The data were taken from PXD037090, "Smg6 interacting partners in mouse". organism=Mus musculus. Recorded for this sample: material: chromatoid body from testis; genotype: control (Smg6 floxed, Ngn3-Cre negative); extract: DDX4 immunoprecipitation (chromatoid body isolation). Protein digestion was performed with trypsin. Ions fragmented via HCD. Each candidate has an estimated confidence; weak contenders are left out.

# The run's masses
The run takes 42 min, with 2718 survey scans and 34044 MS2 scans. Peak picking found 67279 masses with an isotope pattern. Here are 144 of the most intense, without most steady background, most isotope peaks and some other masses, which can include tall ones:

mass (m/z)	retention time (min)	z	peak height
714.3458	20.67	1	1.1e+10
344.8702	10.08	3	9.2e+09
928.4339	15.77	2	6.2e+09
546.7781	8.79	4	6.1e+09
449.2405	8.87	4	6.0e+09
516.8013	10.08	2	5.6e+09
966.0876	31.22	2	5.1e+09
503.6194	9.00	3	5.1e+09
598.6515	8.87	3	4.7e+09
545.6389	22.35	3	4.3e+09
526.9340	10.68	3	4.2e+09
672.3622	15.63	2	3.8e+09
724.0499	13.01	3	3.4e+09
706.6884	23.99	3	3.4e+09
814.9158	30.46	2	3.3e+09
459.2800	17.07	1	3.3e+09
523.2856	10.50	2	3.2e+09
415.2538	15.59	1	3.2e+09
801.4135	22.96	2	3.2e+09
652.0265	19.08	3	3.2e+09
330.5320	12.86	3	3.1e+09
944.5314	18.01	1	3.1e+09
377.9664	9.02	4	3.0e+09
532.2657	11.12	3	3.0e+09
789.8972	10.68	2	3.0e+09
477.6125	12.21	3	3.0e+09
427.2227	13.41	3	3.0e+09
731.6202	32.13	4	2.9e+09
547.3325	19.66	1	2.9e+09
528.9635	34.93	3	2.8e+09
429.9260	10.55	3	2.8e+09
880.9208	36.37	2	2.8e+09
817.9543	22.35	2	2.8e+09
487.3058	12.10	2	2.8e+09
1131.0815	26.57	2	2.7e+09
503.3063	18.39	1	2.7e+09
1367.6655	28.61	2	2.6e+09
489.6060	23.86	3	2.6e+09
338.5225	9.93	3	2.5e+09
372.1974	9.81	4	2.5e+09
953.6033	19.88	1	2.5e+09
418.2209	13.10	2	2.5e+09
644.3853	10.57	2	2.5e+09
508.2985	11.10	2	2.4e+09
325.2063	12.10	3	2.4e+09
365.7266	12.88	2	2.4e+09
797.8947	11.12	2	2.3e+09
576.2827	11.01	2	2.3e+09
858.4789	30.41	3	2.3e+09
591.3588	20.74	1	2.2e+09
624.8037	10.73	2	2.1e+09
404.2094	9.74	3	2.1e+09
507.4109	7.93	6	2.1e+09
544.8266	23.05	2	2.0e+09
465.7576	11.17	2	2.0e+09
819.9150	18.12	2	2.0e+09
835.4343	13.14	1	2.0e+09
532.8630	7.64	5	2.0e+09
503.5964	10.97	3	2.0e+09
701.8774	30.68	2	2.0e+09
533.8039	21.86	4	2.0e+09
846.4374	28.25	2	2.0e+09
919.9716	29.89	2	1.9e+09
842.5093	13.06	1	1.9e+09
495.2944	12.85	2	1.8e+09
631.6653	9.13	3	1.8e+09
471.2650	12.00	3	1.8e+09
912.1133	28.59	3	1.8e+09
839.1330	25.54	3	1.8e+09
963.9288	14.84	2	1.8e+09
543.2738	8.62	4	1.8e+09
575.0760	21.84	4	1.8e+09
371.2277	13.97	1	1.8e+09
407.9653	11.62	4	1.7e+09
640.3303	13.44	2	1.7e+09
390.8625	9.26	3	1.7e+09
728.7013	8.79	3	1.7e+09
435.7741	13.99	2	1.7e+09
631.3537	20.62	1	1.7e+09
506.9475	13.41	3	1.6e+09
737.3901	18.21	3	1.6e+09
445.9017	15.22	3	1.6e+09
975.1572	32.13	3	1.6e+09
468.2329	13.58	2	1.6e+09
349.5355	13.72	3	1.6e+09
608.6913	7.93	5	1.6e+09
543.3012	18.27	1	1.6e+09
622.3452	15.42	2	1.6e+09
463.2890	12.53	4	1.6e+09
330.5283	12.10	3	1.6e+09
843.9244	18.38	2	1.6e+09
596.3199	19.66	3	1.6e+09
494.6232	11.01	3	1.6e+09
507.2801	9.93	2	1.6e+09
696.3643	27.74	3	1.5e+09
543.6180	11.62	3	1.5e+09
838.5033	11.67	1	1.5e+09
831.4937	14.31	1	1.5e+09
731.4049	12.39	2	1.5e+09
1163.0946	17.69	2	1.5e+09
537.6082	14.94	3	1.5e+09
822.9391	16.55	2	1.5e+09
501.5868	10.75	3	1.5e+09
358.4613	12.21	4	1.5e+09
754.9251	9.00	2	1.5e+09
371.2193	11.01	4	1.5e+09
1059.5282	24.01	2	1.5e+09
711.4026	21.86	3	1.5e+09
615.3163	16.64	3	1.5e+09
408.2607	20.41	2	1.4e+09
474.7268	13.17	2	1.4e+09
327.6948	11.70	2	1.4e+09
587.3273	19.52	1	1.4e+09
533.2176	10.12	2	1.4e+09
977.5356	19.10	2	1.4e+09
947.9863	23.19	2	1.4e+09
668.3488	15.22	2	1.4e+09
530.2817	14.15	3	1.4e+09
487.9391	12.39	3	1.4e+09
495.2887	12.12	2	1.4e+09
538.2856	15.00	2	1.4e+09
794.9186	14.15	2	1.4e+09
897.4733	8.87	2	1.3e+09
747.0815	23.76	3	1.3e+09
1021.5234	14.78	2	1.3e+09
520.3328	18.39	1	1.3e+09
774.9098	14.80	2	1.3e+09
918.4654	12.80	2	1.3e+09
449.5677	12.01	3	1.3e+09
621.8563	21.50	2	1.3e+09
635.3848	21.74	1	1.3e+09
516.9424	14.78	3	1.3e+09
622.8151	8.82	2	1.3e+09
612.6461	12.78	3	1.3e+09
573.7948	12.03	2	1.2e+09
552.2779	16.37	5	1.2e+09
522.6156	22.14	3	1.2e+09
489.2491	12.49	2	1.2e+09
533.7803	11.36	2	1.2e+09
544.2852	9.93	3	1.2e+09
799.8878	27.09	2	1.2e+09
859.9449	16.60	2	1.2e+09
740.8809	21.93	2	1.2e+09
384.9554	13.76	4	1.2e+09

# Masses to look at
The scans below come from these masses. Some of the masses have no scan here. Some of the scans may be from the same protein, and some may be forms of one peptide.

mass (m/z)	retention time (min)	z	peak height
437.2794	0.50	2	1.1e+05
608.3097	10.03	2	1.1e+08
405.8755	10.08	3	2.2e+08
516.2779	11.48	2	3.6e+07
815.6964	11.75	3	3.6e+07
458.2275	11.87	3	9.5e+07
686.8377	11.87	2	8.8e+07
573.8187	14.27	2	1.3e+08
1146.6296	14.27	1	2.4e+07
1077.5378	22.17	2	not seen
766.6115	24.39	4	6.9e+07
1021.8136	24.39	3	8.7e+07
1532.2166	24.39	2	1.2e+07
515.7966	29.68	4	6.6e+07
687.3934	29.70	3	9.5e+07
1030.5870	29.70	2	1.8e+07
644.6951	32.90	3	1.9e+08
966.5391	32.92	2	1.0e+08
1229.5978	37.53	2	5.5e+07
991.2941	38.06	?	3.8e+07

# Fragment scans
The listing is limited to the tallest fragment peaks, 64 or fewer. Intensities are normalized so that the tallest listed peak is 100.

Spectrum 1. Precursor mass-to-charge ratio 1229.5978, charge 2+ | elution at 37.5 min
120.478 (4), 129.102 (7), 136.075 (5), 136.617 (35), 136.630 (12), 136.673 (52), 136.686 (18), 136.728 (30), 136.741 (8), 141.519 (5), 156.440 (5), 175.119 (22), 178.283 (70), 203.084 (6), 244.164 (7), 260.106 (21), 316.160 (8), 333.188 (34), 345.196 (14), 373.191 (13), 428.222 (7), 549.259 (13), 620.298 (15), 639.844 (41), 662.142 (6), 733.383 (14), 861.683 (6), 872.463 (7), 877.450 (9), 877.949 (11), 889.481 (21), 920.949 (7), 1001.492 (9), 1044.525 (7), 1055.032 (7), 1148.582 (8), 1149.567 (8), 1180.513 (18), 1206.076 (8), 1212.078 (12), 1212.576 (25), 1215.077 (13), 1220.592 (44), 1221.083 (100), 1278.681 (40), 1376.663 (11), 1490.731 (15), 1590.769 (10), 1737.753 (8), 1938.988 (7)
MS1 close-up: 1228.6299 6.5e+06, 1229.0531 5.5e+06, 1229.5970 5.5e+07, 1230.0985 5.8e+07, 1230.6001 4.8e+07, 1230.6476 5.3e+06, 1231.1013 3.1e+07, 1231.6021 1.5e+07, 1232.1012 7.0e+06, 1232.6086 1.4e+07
Peak labels:
y1 +R	175.119
y3 +AS	333.188
y5 +SE	549.259
y6 +A	620.298
y7 +I	733.383
y8 +R	889.481
y11 +IFE	1278.681
y11^2+	639.844
y15^2+	877.450
b2 +AM	203.084
b3 +G	260.106
b4 +I	373.191
b11	1180.513
y3-NH3	316.160
y8-NH3	872.463
y9-NH3	1001.492
y10-NH3	1148.582
y12-NH3	1376.663
y13-NH3	1490.731
a4	345.196
parent-H2O^2+	1220.592
parent-NH3^2+	1221.083
y15^2+ M+1	877.949
Putative IDs:
- AMGIMNSFVNDIFERIASEASR (confidence 0.99)
Source protein: Histone H2B type 1-F/J/L (H2bc7, P10853) (or a close relative)

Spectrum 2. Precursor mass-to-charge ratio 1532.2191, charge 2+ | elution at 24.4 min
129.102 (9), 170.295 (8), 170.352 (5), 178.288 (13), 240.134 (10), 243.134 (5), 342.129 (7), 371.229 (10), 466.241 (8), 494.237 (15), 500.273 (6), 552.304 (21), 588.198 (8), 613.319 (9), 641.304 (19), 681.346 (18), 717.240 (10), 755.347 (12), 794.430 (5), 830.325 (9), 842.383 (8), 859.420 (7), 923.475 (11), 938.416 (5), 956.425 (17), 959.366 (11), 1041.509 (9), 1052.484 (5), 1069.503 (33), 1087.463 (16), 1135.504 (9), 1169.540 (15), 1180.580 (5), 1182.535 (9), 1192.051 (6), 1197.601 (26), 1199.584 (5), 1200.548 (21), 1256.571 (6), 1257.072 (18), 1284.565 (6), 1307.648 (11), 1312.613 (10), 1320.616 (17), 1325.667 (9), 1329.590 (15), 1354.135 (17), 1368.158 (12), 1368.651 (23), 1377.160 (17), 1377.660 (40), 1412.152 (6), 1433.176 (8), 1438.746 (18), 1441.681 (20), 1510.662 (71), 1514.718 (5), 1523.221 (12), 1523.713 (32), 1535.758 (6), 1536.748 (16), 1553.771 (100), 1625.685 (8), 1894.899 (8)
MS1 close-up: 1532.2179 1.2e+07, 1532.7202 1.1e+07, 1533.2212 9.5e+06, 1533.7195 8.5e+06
Peak labels:
y4	552.304
y5 +E	681.346
y6 +I	794.430
y7 +E	923.475
y9 +MD	1169.540
y10 +D	1284.565
y12 +PE	1510.662
y13 +D	1625.685
y22^2+	1354.135
b4	494.237
b5 +F	641.304
b6 +N	755.347
b7 +S	842.383
b8 +N	956.425
b9 +I	1069.503
b10 +K	1197.601
b11 +Q	1325.667
b12 +L	1438.746
b13 +D	1553.771
b16 +PED	1894.899
b19^2+ +MDE	1135.504
b20^2+ +I	1192.051
b21^2+ +E	1256.571
b22^2+ +K	1320.616
b23^2+ +I	1377.160
b24^2+ +E	1441.681
b8-H2O	938.416
b9-NH3	1052.484
b10-NH3	1180.580
b11-H2O	1307.648
b13-H2O	1535.758
b13-NH3	1536.748
b23-H2O^2+	1368.158
b23-NH3^2+	1368.651
b24-NH3^2+	1433.176
a4	466.241
a9	1041.509
parent-H2O^2+	1523.221
parent-NH3^2+	1523.713
int(EI)	243.134
int(DPE)	342.129
int(IEK)	371.229
int(EIEK)	500.273
int(PEDMD)	588.198
int(PEDMDE)	717.240
b23^2+ M+1	1377.660
Putative IDs:
- IQDHFNSNIKQLDPEDMDEIEKIEY (confidence 0.99)
Source protein: ATP-dependent RNA helicase DDX25 (Ddx25, Q9QY15)

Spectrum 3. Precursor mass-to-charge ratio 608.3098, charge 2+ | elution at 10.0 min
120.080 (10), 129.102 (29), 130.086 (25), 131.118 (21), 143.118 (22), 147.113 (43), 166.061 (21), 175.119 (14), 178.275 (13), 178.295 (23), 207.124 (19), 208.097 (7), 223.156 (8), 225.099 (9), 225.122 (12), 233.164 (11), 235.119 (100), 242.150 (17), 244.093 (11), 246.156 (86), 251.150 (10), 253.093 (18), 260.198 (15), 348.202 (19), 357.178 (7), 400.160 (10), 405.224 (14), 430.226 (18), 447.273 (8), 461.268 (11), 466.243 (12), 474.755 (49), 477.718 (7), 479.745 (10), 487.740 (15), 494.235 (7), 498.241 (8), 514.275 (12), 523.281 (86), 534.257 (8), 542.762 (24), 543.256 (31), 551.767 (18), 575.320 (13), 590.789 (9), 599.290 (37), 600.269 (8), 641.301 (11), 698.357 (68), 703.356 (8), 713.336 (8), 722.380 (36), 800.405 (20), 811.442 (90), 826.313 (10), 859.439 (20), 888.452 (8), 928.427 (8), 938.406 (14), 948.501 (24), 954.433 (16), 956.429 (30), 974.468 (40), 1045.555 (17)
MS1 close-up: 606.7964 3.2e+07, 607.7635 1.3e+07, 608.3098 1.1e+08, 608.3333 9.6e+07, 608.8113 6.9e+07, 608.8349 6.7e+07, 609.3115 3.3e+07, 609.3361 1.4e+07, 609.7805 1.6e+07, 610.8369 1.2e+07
Relative to scan 2, this peptide measures about 1847.82 Da lighter. The peaks in common include scan 2's b4, b5 and b8. Shifted by that mass, divided by the ion's charge: that scan's y22^2+ to 430.226 (y7^2+ here).
Peak labels:
y1 +K	147.113
y2 +I	260.198
y4 +SN	461.268
y5 +N	575.320
y6 +F	722.380
y7 +H	859.439
y7^2+	430.226
y8 +D	974.468
y8^2+	487.740
y9^2+ +Q	551.767
b2 +IQ	242.150
b3 +D	357.178
b4 +H	494.235
b5 +F	641.301
b8 +NSN	956.429
y1-H2O	129.102
y1-NH3	130.086
y9-H2O^2+	542.762
y9-NH3^2+	543.256
b2-NH3	225.122
b8-H2O	938.406
a4	466.243
a8	928.427
int(DHF)	400.160
imm. F	120.080
Putative IDs:
- IQDHFNSNIK (confidence 0.99)
Source protein: ATP-dependent RNA helicase DDX25 (Ddx25, Q9QY15)

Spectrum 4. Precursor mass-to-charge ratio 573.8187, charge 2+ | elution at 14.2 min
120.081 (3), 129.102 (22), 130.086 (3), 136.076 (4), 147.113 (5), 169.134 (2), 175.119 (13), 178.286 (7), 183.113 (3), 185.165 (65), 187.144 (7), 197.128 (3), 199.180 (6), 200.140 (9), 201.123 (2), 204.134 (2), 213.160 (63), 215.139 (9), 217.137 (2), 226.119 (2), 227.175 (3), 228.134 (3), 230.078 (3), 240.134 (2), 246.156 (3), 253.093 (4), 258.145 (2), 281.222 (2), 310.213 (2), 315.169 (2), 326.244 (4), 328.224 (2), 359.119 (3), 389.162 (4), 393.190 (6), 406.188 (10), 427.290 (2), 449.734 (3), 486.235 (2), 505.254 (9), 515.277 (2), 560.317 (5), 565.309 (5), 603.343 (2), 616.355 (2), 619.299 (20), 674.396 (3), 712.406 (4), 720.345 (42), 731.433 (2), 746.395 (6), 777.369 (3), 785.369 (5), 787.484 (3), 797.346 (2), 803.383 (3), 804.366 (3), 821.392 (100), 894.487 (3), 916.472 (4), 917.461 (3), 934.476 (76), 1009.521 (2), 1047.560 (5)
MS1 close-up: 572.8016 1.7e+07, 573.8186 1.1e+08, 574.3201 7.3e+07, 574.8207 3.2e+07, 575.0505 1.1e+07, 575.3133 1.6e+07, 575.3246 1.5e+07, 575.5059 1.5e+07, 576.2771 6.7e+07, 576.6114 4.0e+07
Peak labels:
y1 +R	175.119
y2 +A	246.156
y3 +C[Carbamidomethyl]	406.188
y4 +V	505.254
y5 +N	619.299
y6 +T	720.345
y7 +T	821.392
y8 +I	934.476
y9 +L	1047.560
b2 +VL	213.160
b3 +I	326.244
b4 +T	427.290
y3-NH3	389.162
y7-H2O	803.383
y7-NH3	804.366
y8-H2O	916.472
y9-H2O^2+	515.277
a2	185.165
parent-NH3^2+	565.309
int(IT-CO)	187.144
int(IT-H2O)	197.128
int(LI-CO)	199.180
int(IT)	215.139
int(LI)	227.175
int(LIT-H2O)	310.213
int(LIT)	328.224
Putative IDs:
- VLITTNVC[Carbamidomethyl]AR (confidence 0.99)
Source protein: ATP-dependent RNA helicase DDX25 (Ddx25, Q9QY15)

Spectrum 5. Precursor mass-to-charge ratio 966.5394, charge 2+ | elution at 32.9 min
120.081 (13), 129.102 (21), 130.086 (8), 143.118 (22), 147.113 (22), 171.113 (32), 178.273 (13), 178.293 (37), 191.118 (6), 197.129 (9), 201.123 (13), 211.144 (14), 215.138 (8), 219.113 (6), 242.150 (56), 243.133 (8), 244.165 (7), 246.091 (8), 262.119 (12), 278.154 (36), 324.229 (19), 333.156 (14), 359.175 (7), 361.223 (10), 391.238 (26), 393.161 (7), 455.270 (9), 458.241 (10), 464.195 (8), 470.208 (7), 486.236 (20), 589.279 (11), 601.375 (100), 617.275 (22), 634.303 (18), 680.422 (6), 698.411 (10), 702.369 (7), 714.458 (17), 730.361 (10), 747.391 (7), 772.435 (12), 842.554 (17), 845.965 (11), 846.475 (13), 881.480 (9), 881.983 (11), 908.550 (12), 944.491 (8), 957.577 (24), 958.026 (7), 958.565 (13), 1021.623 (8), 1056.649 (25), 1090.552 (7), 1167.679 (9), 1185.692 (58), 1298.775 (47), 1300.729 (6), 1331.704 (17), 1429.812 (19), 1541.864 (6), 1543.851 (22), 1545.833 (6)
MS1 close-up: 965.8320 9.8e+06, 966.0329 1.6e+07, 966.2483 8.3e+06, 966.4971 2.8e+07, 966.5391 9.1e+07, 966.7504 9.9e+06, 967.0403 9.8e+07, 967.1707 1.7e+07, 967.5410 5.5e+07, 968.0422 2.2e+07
Peak labels:
y1 +K	147.113
y2 +M	278.154
y3 +L	391.238
y5 +PL	601.375
y6 +L	714.458
y7 +K	842.554
y8 +D	957.577
y9 +V	1056.649
y10 +E	1185.692
y11 +I	1298.775
y12 +M	1429.812
y13 +N	1543.851
y13^2+	772.435
y14^2+ +F	845.965
y15^2+ +A	881.480
b2 +GL	171.113
b3 +A	242.150
b6 +FNM	634.303
b7 +I	747.391
b12	1331.704
y1-H2O	129.102
y1-NH3	130.086
y10-H2O	1167.679
b5-NH3	486.236
b6-NH3	617.275
b7-NH3	730.361
a2	143.118
parent-NH3^2+	958.026
int(AF-CO)	191.118
int(LP)	211.144
int(IE-CO)	215.138
int(AF)	219.113
int(IE)	243.133
int(NM)	246.091
int(FN)	262.119
int(LPL)	324.229
int(AFN)	333.156
int(NMI)	359.175
int(FNM)	393.161
int(PLLM)	455.270
int(AFNM)	464.195
imm. F	120.081
y15^2+ M+1	881.983
Putative IDs:
- GLAFNMIEVDKLPLLMK (confidence 0.99)
Source protein: ATP-dependent RNA helicase DDX25 (Ddx25, Q9QY15)

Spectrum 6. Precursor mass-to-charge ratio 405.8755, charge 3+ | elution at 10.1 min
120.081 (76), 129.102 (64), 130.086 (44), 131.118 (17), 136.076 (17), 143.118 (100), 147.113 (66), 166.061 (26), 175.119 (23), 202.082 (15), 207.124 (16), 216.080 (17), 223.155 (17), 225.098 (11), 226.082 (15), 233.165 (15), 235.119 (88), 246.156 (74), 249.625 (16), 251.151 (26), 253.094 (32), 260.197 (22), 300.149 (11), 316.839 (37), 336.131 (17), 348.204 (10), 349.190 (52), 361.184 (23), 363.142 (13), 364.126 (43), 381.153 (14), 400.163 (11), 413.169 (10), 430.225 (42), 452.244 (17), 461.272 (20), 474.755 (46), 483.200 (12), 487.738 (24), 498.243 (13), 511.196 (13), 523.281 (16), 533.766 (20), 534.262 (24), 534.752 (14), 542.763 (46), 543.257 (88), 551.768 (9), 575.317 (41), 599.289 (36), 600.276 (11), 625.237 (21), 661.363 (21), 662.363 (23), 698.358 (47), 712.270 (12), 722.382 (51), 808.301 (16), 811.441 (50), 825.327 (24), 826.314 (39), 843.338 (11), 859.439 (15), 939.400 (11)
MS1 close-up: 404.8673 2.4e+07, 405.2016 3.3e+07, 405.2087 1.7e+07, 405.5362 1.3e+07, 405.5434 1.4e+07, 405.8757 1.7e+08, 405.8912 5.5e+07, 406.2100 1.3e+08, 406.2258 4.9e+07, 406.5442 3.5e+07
Same neutral mass as scan 3, at another charge and at about the same time. Shared peaks include scan 3's y2, y4, y5, y6, y7, y7^2+, y8^2+ and y9^2+.
Peak labels:
y1 +K	147.113
y2 +I	260.197
y4 +SN	461.272
y5 +N	575.317
y6 +F	722.382
y7 +H	859.439
y7^2+	430.225
y8^2+ +D	487.738
y9^2+ +Q	551.768
y1-H2O	129.102
y1-NH3	130.086
y9-H2O^2+	542.763
y9-NH3^2+	543.257
b8-NH3	939.400
int(QDH)	381.153
int(DHF)	400.163
imm. F	120.081
Putative IDs:
- IQDHFNSNIK (confidence 0.99)
Source protein: ATP-dependent RNA helicase DDX25 (Ddx25, Q9QY15)
Apparently also in the isolation window: GIPHLVTHDAR (3+), giving y1 175.119, y2 246.156, y3 361.184, y4 498.243, y5 599.289, y6 698.358, y7 811.441

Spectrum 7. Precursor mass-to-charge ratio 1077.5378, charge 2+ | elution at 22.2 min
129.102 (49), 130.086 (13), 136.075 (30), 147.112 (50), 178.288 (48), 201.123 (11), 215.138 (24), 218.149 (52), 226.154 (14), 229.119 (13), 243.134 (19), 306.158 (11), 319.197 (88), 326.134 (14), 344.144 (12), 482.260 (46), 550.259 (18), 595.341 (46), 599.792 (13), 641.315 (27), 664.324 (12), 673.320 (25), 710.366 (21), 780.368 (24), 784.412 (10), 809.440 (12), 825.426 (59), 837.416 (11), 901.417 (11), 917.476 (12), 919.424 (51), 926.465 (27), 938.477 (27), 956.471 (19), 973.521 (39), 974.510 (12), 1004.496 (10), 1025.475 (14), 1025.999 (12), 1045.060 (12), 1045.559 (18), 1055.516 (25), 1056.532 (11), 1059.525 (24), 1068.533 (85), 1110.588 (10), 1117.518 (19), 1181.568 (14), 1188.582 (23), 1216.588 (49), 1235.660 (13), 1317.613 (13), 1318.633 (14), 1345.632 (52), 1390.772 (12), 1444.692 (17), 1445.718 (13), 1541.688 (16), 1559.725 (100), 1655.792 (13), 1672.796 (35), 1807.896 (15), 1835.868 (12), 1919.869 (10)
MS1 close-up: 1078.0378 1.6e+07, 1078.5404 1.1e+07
Peak labels:
y1 +K	147.112
y2 +A	218.149
y3 +T	319.197
y4 +Y	482.260
y5 +L	595.341
y6 +D	710.366
y7 +V	809.440
y8 +E	938.477
y11 +PTV	1235.660
y15^2+	825.426
y17^2+ +FD	956.471
b2 +EI	243.134
b8	919.424
b10 +PT	1117.518
b11 +V	1216.588
b12 +E	1345.632
b12^2+	673.320
b13 +V	1444.692
b14 +D	1559.725
b14^2+	780.368
b15 +L	1672.796
b16 +Y	1835.868
b18^2+ +TA	1004.496
y1-H2O	129.102
y1-NH3	130.086
y2-NH3	201.123
b8-H2O	901.417
b10-H2O^2+	550.259
b11-H2O^2+	599.792
b12-H2O^2+	664.324
b15-NH3	1655.792
b17-NH3	1919.869
a2	215.138
parent-H2O^2+	1068.533
int(VE)	229.119
int(EVD-H2O)	326.134
int(EVD)	344.144
int(PTVEVD)	641.315
imm. Y	136.075
Putative IDs:
- EIFDSRGNPTVEVDLYTAK (confidence 0.99)
Source protein: Alpha-enolase (Eno1, P17182)

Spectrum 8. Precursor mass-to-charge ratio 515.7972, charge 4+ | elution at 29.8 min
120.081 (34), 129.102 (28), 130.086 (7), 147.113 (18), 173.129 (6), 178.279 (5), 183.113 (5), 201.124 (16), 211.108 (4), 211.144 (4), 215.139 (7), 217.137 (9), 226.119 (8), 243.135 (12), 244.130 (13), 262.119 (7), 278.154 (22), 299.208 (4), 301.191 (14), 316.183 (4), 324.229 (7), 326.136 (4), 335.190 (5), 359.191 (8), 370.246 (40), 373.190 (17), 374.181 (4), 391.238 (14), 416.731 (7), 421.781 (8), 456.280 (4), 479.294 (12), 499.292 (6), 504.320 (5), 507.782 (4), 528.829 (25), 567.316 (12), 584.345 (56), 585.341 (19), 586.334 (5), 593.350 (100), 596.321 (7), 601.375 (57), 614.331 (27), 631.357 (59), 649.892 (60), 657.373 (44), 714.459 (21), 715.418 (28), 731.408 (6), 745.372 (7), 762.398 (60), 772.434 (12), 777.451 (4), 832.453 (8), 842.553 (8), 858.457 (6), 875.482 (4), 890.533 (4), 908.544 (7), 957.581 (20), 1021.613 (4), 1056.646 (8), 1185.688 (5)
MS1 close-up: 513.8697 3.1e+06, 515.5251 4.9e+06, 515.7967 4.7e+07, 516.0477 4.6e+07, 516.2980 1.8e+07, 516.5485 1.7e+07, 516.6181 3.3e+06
Against scan 5, this peptide measures about 128.10 Da heavier. Shared peaks include that scan's y3, y5, y6, y7, y8, y9, y10 and y13^2+. Shifted by that mass: scan 5's b2 to 299.208 (b3 here), b3 to 370.246 (b4 here), b6 to 762.398 (b7 here), b7 to 875.482 (b8 here).
Peak labels:
y1 +K	147.113
y2 +M	278.154
y3 +L	391.238
y4 +L	504.320
y5 +P	601.375
y5^2+	301.191
y6 +L	714.459
y7 +K	842.553
y7^2+	421.781
y8 +D	957.581
y8^2+	479.294
y9 +V	1056.646
y9^2+	528.829
y10 +E	1185.688
y10^2+	593.350
y11^2+ +I	649.892
y12^2+ +M	715.418
y13^2+ +N	772.434
b3 +KGL	299.208
b4 +A	370.246
b6 +FN	631.357
b6^2+	316.183
b7 +M	762.398
b8 +I	875.482
y1-H2O	129.102
y1-NH3	130.086
y5-NH3	584.345
b6-NH3	614.331
b7-NH3	745.372
b7-NH3^2+	373.190
b8-NH3	858.457
int(LP)	211.144
int(IE-CO)	215.139
int(IE)	243.135
int(DK)	244.130
int(FN)	262.119
int(LPL)	324.229
int(VDKL)	456.280
imm. F	120.081
Putative IDs:
- KGLAFNMIEVDKLPLLMK (confidence 0.99)
Source protein: ATP-dependent RNA helicase DDX25 (Ddx25, Q9QY15)

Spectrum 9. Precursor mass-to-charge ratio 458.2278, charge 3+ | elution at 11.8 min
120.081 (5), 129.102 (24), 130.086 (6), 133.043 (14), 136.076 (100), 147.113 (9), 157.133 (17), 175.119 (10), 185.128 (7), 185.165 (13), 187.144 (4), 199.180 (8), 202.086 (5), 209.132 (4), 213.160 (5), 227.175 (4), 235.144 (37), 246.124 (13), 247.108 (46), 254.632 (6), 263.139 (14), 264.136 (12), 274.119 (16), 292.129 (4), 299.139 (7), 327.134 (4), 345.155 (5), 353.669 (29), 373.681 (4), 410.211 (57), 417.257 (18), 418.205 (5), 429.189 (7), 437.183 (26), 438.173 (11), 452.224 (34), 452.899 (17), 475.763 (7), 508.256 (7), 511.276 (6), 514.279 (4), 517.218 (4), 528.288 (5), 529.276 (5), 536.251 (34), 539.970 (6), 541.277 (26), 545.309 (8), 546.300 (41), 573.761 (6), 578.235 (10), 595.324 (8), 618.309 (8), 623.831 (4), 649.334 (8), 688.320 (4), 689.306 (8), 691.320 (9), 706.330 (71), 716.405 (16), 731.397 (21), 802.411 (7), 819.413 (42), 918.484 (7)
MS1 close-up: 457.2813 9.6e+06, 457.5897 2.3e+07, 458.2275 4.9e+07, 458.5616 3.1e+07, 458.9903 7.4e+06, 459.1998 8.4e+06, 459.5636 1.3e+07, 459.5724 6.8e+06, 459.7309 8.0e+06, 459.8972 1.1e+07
Peak labels:
y1 +K	147.113
y3 +NR	417.257
y3^2+	209.132
y4 +E	546.300
y5 +C[Carbamidomethyl]	706.330
y5^2+	353.669
y6 +L	819.413
y6^2+	410.211
y7 +V	918.484
y8^2+ +Y	541.277
b2 +QY	292.129
y1-H2O	129.102
y1-NH3	130.086
y4-H2O	528.288
y4-NH3	529.276
y5-H2O	688.320
y5-NH3	689.306
y5-NH3^2+	345.155
b2-H2O	274.119
b3-H2O	437.183
b4-H2O	536.251
b5-H2O	649.334
a2	264.136
parent-H2O^3+	452.224
int(VL-CO)	185.165
int(VL)	213.160
int(YV-CO)	235.144
int(YV)	263.139
int(YY-CO)	299.139
int(YY)	327.134
imm. C(cam)	133.043
imm. Y	136.076
Putative IDs:
- QYYVLC[Carbamidomethyl]ENRK (confidence 0.99)
Source protein: ATP-dependent RNA helicase DDX25 (Ddx25, Q9QY15)

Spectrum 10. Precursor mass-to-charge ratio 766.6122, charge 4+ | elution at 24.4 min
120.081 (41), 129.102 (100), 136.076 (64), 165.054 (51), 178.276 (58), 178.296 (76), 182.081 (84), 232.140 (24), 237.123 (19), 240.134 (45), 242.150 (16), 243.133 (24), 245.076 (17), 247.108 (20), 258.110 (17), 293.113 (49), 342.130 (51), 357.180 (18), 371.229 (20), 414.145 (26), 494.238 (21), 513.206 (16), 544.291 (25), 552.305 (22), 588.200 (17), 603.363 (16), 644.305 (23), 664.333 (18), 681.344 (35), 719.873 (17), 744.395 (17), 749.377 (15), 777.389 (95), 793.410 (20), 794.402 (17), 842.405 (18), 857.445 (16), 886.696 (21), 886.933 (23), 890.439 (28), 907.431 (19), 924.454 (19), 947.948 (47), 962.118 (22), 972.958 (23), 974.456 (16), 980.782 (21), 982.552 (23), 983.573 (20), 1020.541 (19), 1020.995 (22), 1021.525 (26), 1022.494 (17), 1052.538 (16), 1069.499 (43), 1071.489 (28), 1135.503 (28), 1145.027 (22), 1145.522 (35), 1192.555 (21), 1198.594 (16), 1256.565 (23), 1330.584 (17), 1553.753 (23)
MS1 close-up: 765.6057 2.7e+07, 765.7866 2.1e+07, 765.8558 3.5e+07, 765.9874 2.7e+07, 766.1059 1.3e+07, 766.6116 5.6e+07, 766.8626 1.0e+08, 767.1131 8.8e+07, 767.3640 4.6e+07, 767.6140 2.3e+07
The same neutral mass as scan 2, in a different charge state and at about the same time. Shared peaks include that scan's b4, b9, b13, b19^2+, b21^2+, y4 and y5.
Peak labels:
y1 +Y	182.081
y4 +KIE	552.305
y5 +E	681.344
b2 +IQ	242.150
b3 +D	357.180
b4 +H	494.238
b9	1069.499
b12^2+ +KQL	719.873
b13 +D	1553.753
b13^2+	777.389
b15^2+ +PE	890.439
b16^2+ +D	947.948
b19^2+ +MDE	1135.503
b21^2+ +IE	1256.565
y2-H2O	293.113
int(DPE)	342.130
int(IEK)	371.229
int(PEDMD)	588.200
imm. F	120.081
imm. Y	136.076
Putative IDs:
- IQDHFNSNIKQLDPEDMDEIEKIEY (confidence 0.99)
Source protein: ATP-dependent RNA helicase DDX25 (Ddx25, Q9QY15)

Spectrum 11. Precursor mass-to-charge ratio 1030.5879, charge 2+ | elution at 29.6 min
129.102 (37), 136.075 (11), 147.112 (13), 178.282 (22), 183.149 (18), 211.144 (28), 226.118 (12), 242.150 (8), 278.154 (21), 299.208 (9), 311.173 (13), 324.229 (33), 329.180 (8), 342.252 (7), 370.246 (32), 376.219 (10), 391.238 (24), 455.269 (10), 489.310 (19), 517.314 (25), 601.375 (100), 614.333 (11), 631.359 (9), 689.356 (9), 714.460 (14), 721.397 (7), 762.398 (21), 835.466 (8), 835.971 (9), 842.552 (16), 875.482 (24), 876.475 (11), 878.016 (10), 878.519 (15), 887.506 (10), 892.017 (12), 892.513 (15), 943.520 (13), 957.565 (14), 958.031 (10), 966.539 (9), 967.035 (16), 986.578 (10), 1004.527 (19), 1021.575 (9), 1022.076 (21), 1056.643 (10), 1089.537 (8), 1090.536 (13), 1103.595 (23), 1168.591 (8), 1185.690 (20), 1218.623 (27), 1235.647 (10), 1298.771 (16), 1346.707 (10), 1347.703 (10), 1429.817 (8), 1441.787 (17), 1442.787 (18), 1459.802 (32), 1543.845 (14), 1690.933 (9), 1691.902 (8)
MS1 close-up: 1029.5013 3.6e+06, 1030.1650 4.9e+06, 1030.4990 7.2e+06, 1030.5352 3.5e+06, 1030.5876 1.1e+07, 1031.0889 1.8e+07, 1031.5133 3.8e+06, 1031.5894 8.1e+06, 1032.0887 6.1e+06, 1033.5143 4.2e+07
Same neutral mass as scan 8, in a different charge state and at about the same time. The peaks in common include that scan's y1, y2, y3, y5, y6, y7, y9 and y10.
Peak labels:
y1 +K	147.112
y2 +M	278.154
y3 +L	391.238
y5 +PL	601.375
y6 +L	714.460
y7 +K	842.552
y9 +VD	1056.643
y10 +E	1185.690
y11 +I	1298.771
y12 +M	1429.817
y13 +N	1543.845
y14 +F	1690.933
y17^2+ +GLA	966.539
b3 +KGL	299.208
b4 +A	370.246
b5 +F	517.314
b6 +N	631.359
b7 +M	762.398
b8 +I	875.482
b9 +E	1004.527
b10 +V	1103.595
b11 +D	1218.623
b12 +K	1346.707
b13 +L	1459.802
b15^2+ +PL	835.466
b16^2+ +L	892.017
y1-H2O	129.102
y17-NH3^2+	958.031
b6-NH3	614.333
b13-H2O	1441.787
b13-NH3	1442.787
b13-H2O^2+	721.397
a4	342.252
parent-H2O^2+	1021.575
parent-NH3^2+	1022.076
int(LP-CO)	183.149
int(LP)	211.144
int(GLA)	242.150
int(LPL)	324.229
int(PLLM)	455.269
b15^2+ M+1	835.971
b16^2+ M+1	892.513
y17^2+ M+1	967.035
b12 M+1	1347.703
Putative IDs:
- KGLAFNMIEVDKLPLLMK (confidence 0.99)
Source protein: ATP-dependent RNA helicase DDX25 (Ddx25, Q9QY15)

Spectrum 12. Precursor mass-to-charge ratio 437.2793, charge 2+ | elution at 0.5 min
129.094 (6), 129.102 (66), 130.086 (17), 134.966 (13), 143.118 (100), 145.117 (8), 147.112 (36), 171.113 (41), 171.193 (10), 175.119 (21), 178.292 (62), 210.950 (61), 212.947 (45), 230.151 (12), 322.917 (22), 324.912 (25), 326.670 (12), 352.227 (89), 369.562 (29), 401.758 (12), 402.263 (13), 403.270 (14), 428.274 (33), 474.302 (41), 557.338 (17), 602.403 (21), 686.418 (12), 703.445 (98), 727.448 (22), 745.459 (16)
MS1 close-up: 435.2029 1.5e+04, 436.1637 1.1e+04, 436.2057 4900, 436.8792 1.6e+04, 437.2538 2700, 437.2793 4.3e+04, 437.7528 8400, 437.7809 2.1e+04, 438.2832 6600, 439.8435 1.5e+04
Peak labels:
y1 +K	147.112
y3 +QK	403.270
y4 +A	474.302
y5 +K	602.403
y6 +T	703.445
y6^2+	352.227
y7^2+ +V	401.758
b2 +AV	171.113
b7	727.448
y1-H2O	129.102
y1-NH3	130.086
y6-NH3	686.418
a2	143.118
parent-H2O^2+	428.274
int(TK)	230.151
Putative IDs:
- AVTKAQKK (confidence 0.99)
Source protein: Histone H2B type 1-F/J/L (H2bc7, P10853) (or a close relative)

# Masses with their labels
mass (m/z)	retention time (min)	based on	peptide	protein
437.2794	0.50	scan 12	AVTKAQKK	H2bc7 (or a close relative)
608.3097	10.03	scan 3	IQDHFNSNIK	Ddx25
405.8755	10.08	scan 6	IQDHFNSNIK	Ddx25
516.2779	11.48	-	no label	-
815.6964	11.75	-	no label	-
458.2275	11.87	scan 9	QYYVLC[Carbamidomethyl]ENRK	Ddx25
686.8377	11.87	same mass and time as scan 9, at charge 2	QYYVLC[Carbamidomethyl]ENRK	Ddx25
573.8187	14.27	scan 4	VLITTNVC[Carbamidomethyl]AR	Ddx25
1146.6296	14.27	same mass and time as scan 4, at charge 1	VLITTNVC[Carbamidomethyl]AR	Ddx25
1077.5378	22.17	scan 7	EIFDSRGNPTVEVDLYTAK	Eno1
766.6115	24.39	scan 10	IQDHFNSNIKQLDPEDMDEIEKIEY	Ddx25
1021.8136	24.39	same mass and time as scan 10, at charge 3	IQDHFNSNIKQLDPEDMDEIEKIEY	Ddx25
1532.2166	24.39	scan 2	IQDHFNSNIKQLDPEDMDEIEKIEY	Ddx25
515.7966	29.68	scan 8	KGLAFNMIEVDKLPLLMK	Ddx25
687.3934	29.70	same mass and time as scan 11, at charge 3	KGLAFNMIEVDKLPLLMK	Ddx25
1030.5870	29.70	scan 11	KGLAFNMIEVDKLPLLMK	Ddx25
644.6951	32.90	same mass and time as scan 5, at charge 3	GLAFNMIEVDKLPLLMK	Ddx25
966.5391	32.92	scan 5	GLAFNMIEVDKLPLLMK	Ddx25
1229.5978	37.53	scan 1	AMGIMNSFVNDIFERIASEASR	H2bc7 (or a close relative)
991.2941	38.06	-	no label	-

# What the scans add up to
- Scans 1 and 12: 2 peptides of Histone H2B type 1-F/J/L (H2bc7, P10853). These scans cover residues 18-25 and 59-80 of its 126 residues. Each could also come from a close relative.
- Scans 2, 3, 4, 5, 6, 8, 9, 10 and 11: 6 peptides of ATP-dependent RNA helicase DDX25 (Ddx25, Q9QY15). These scans cover residues 315-324, 392-401 and 442-484 of its 484 residues.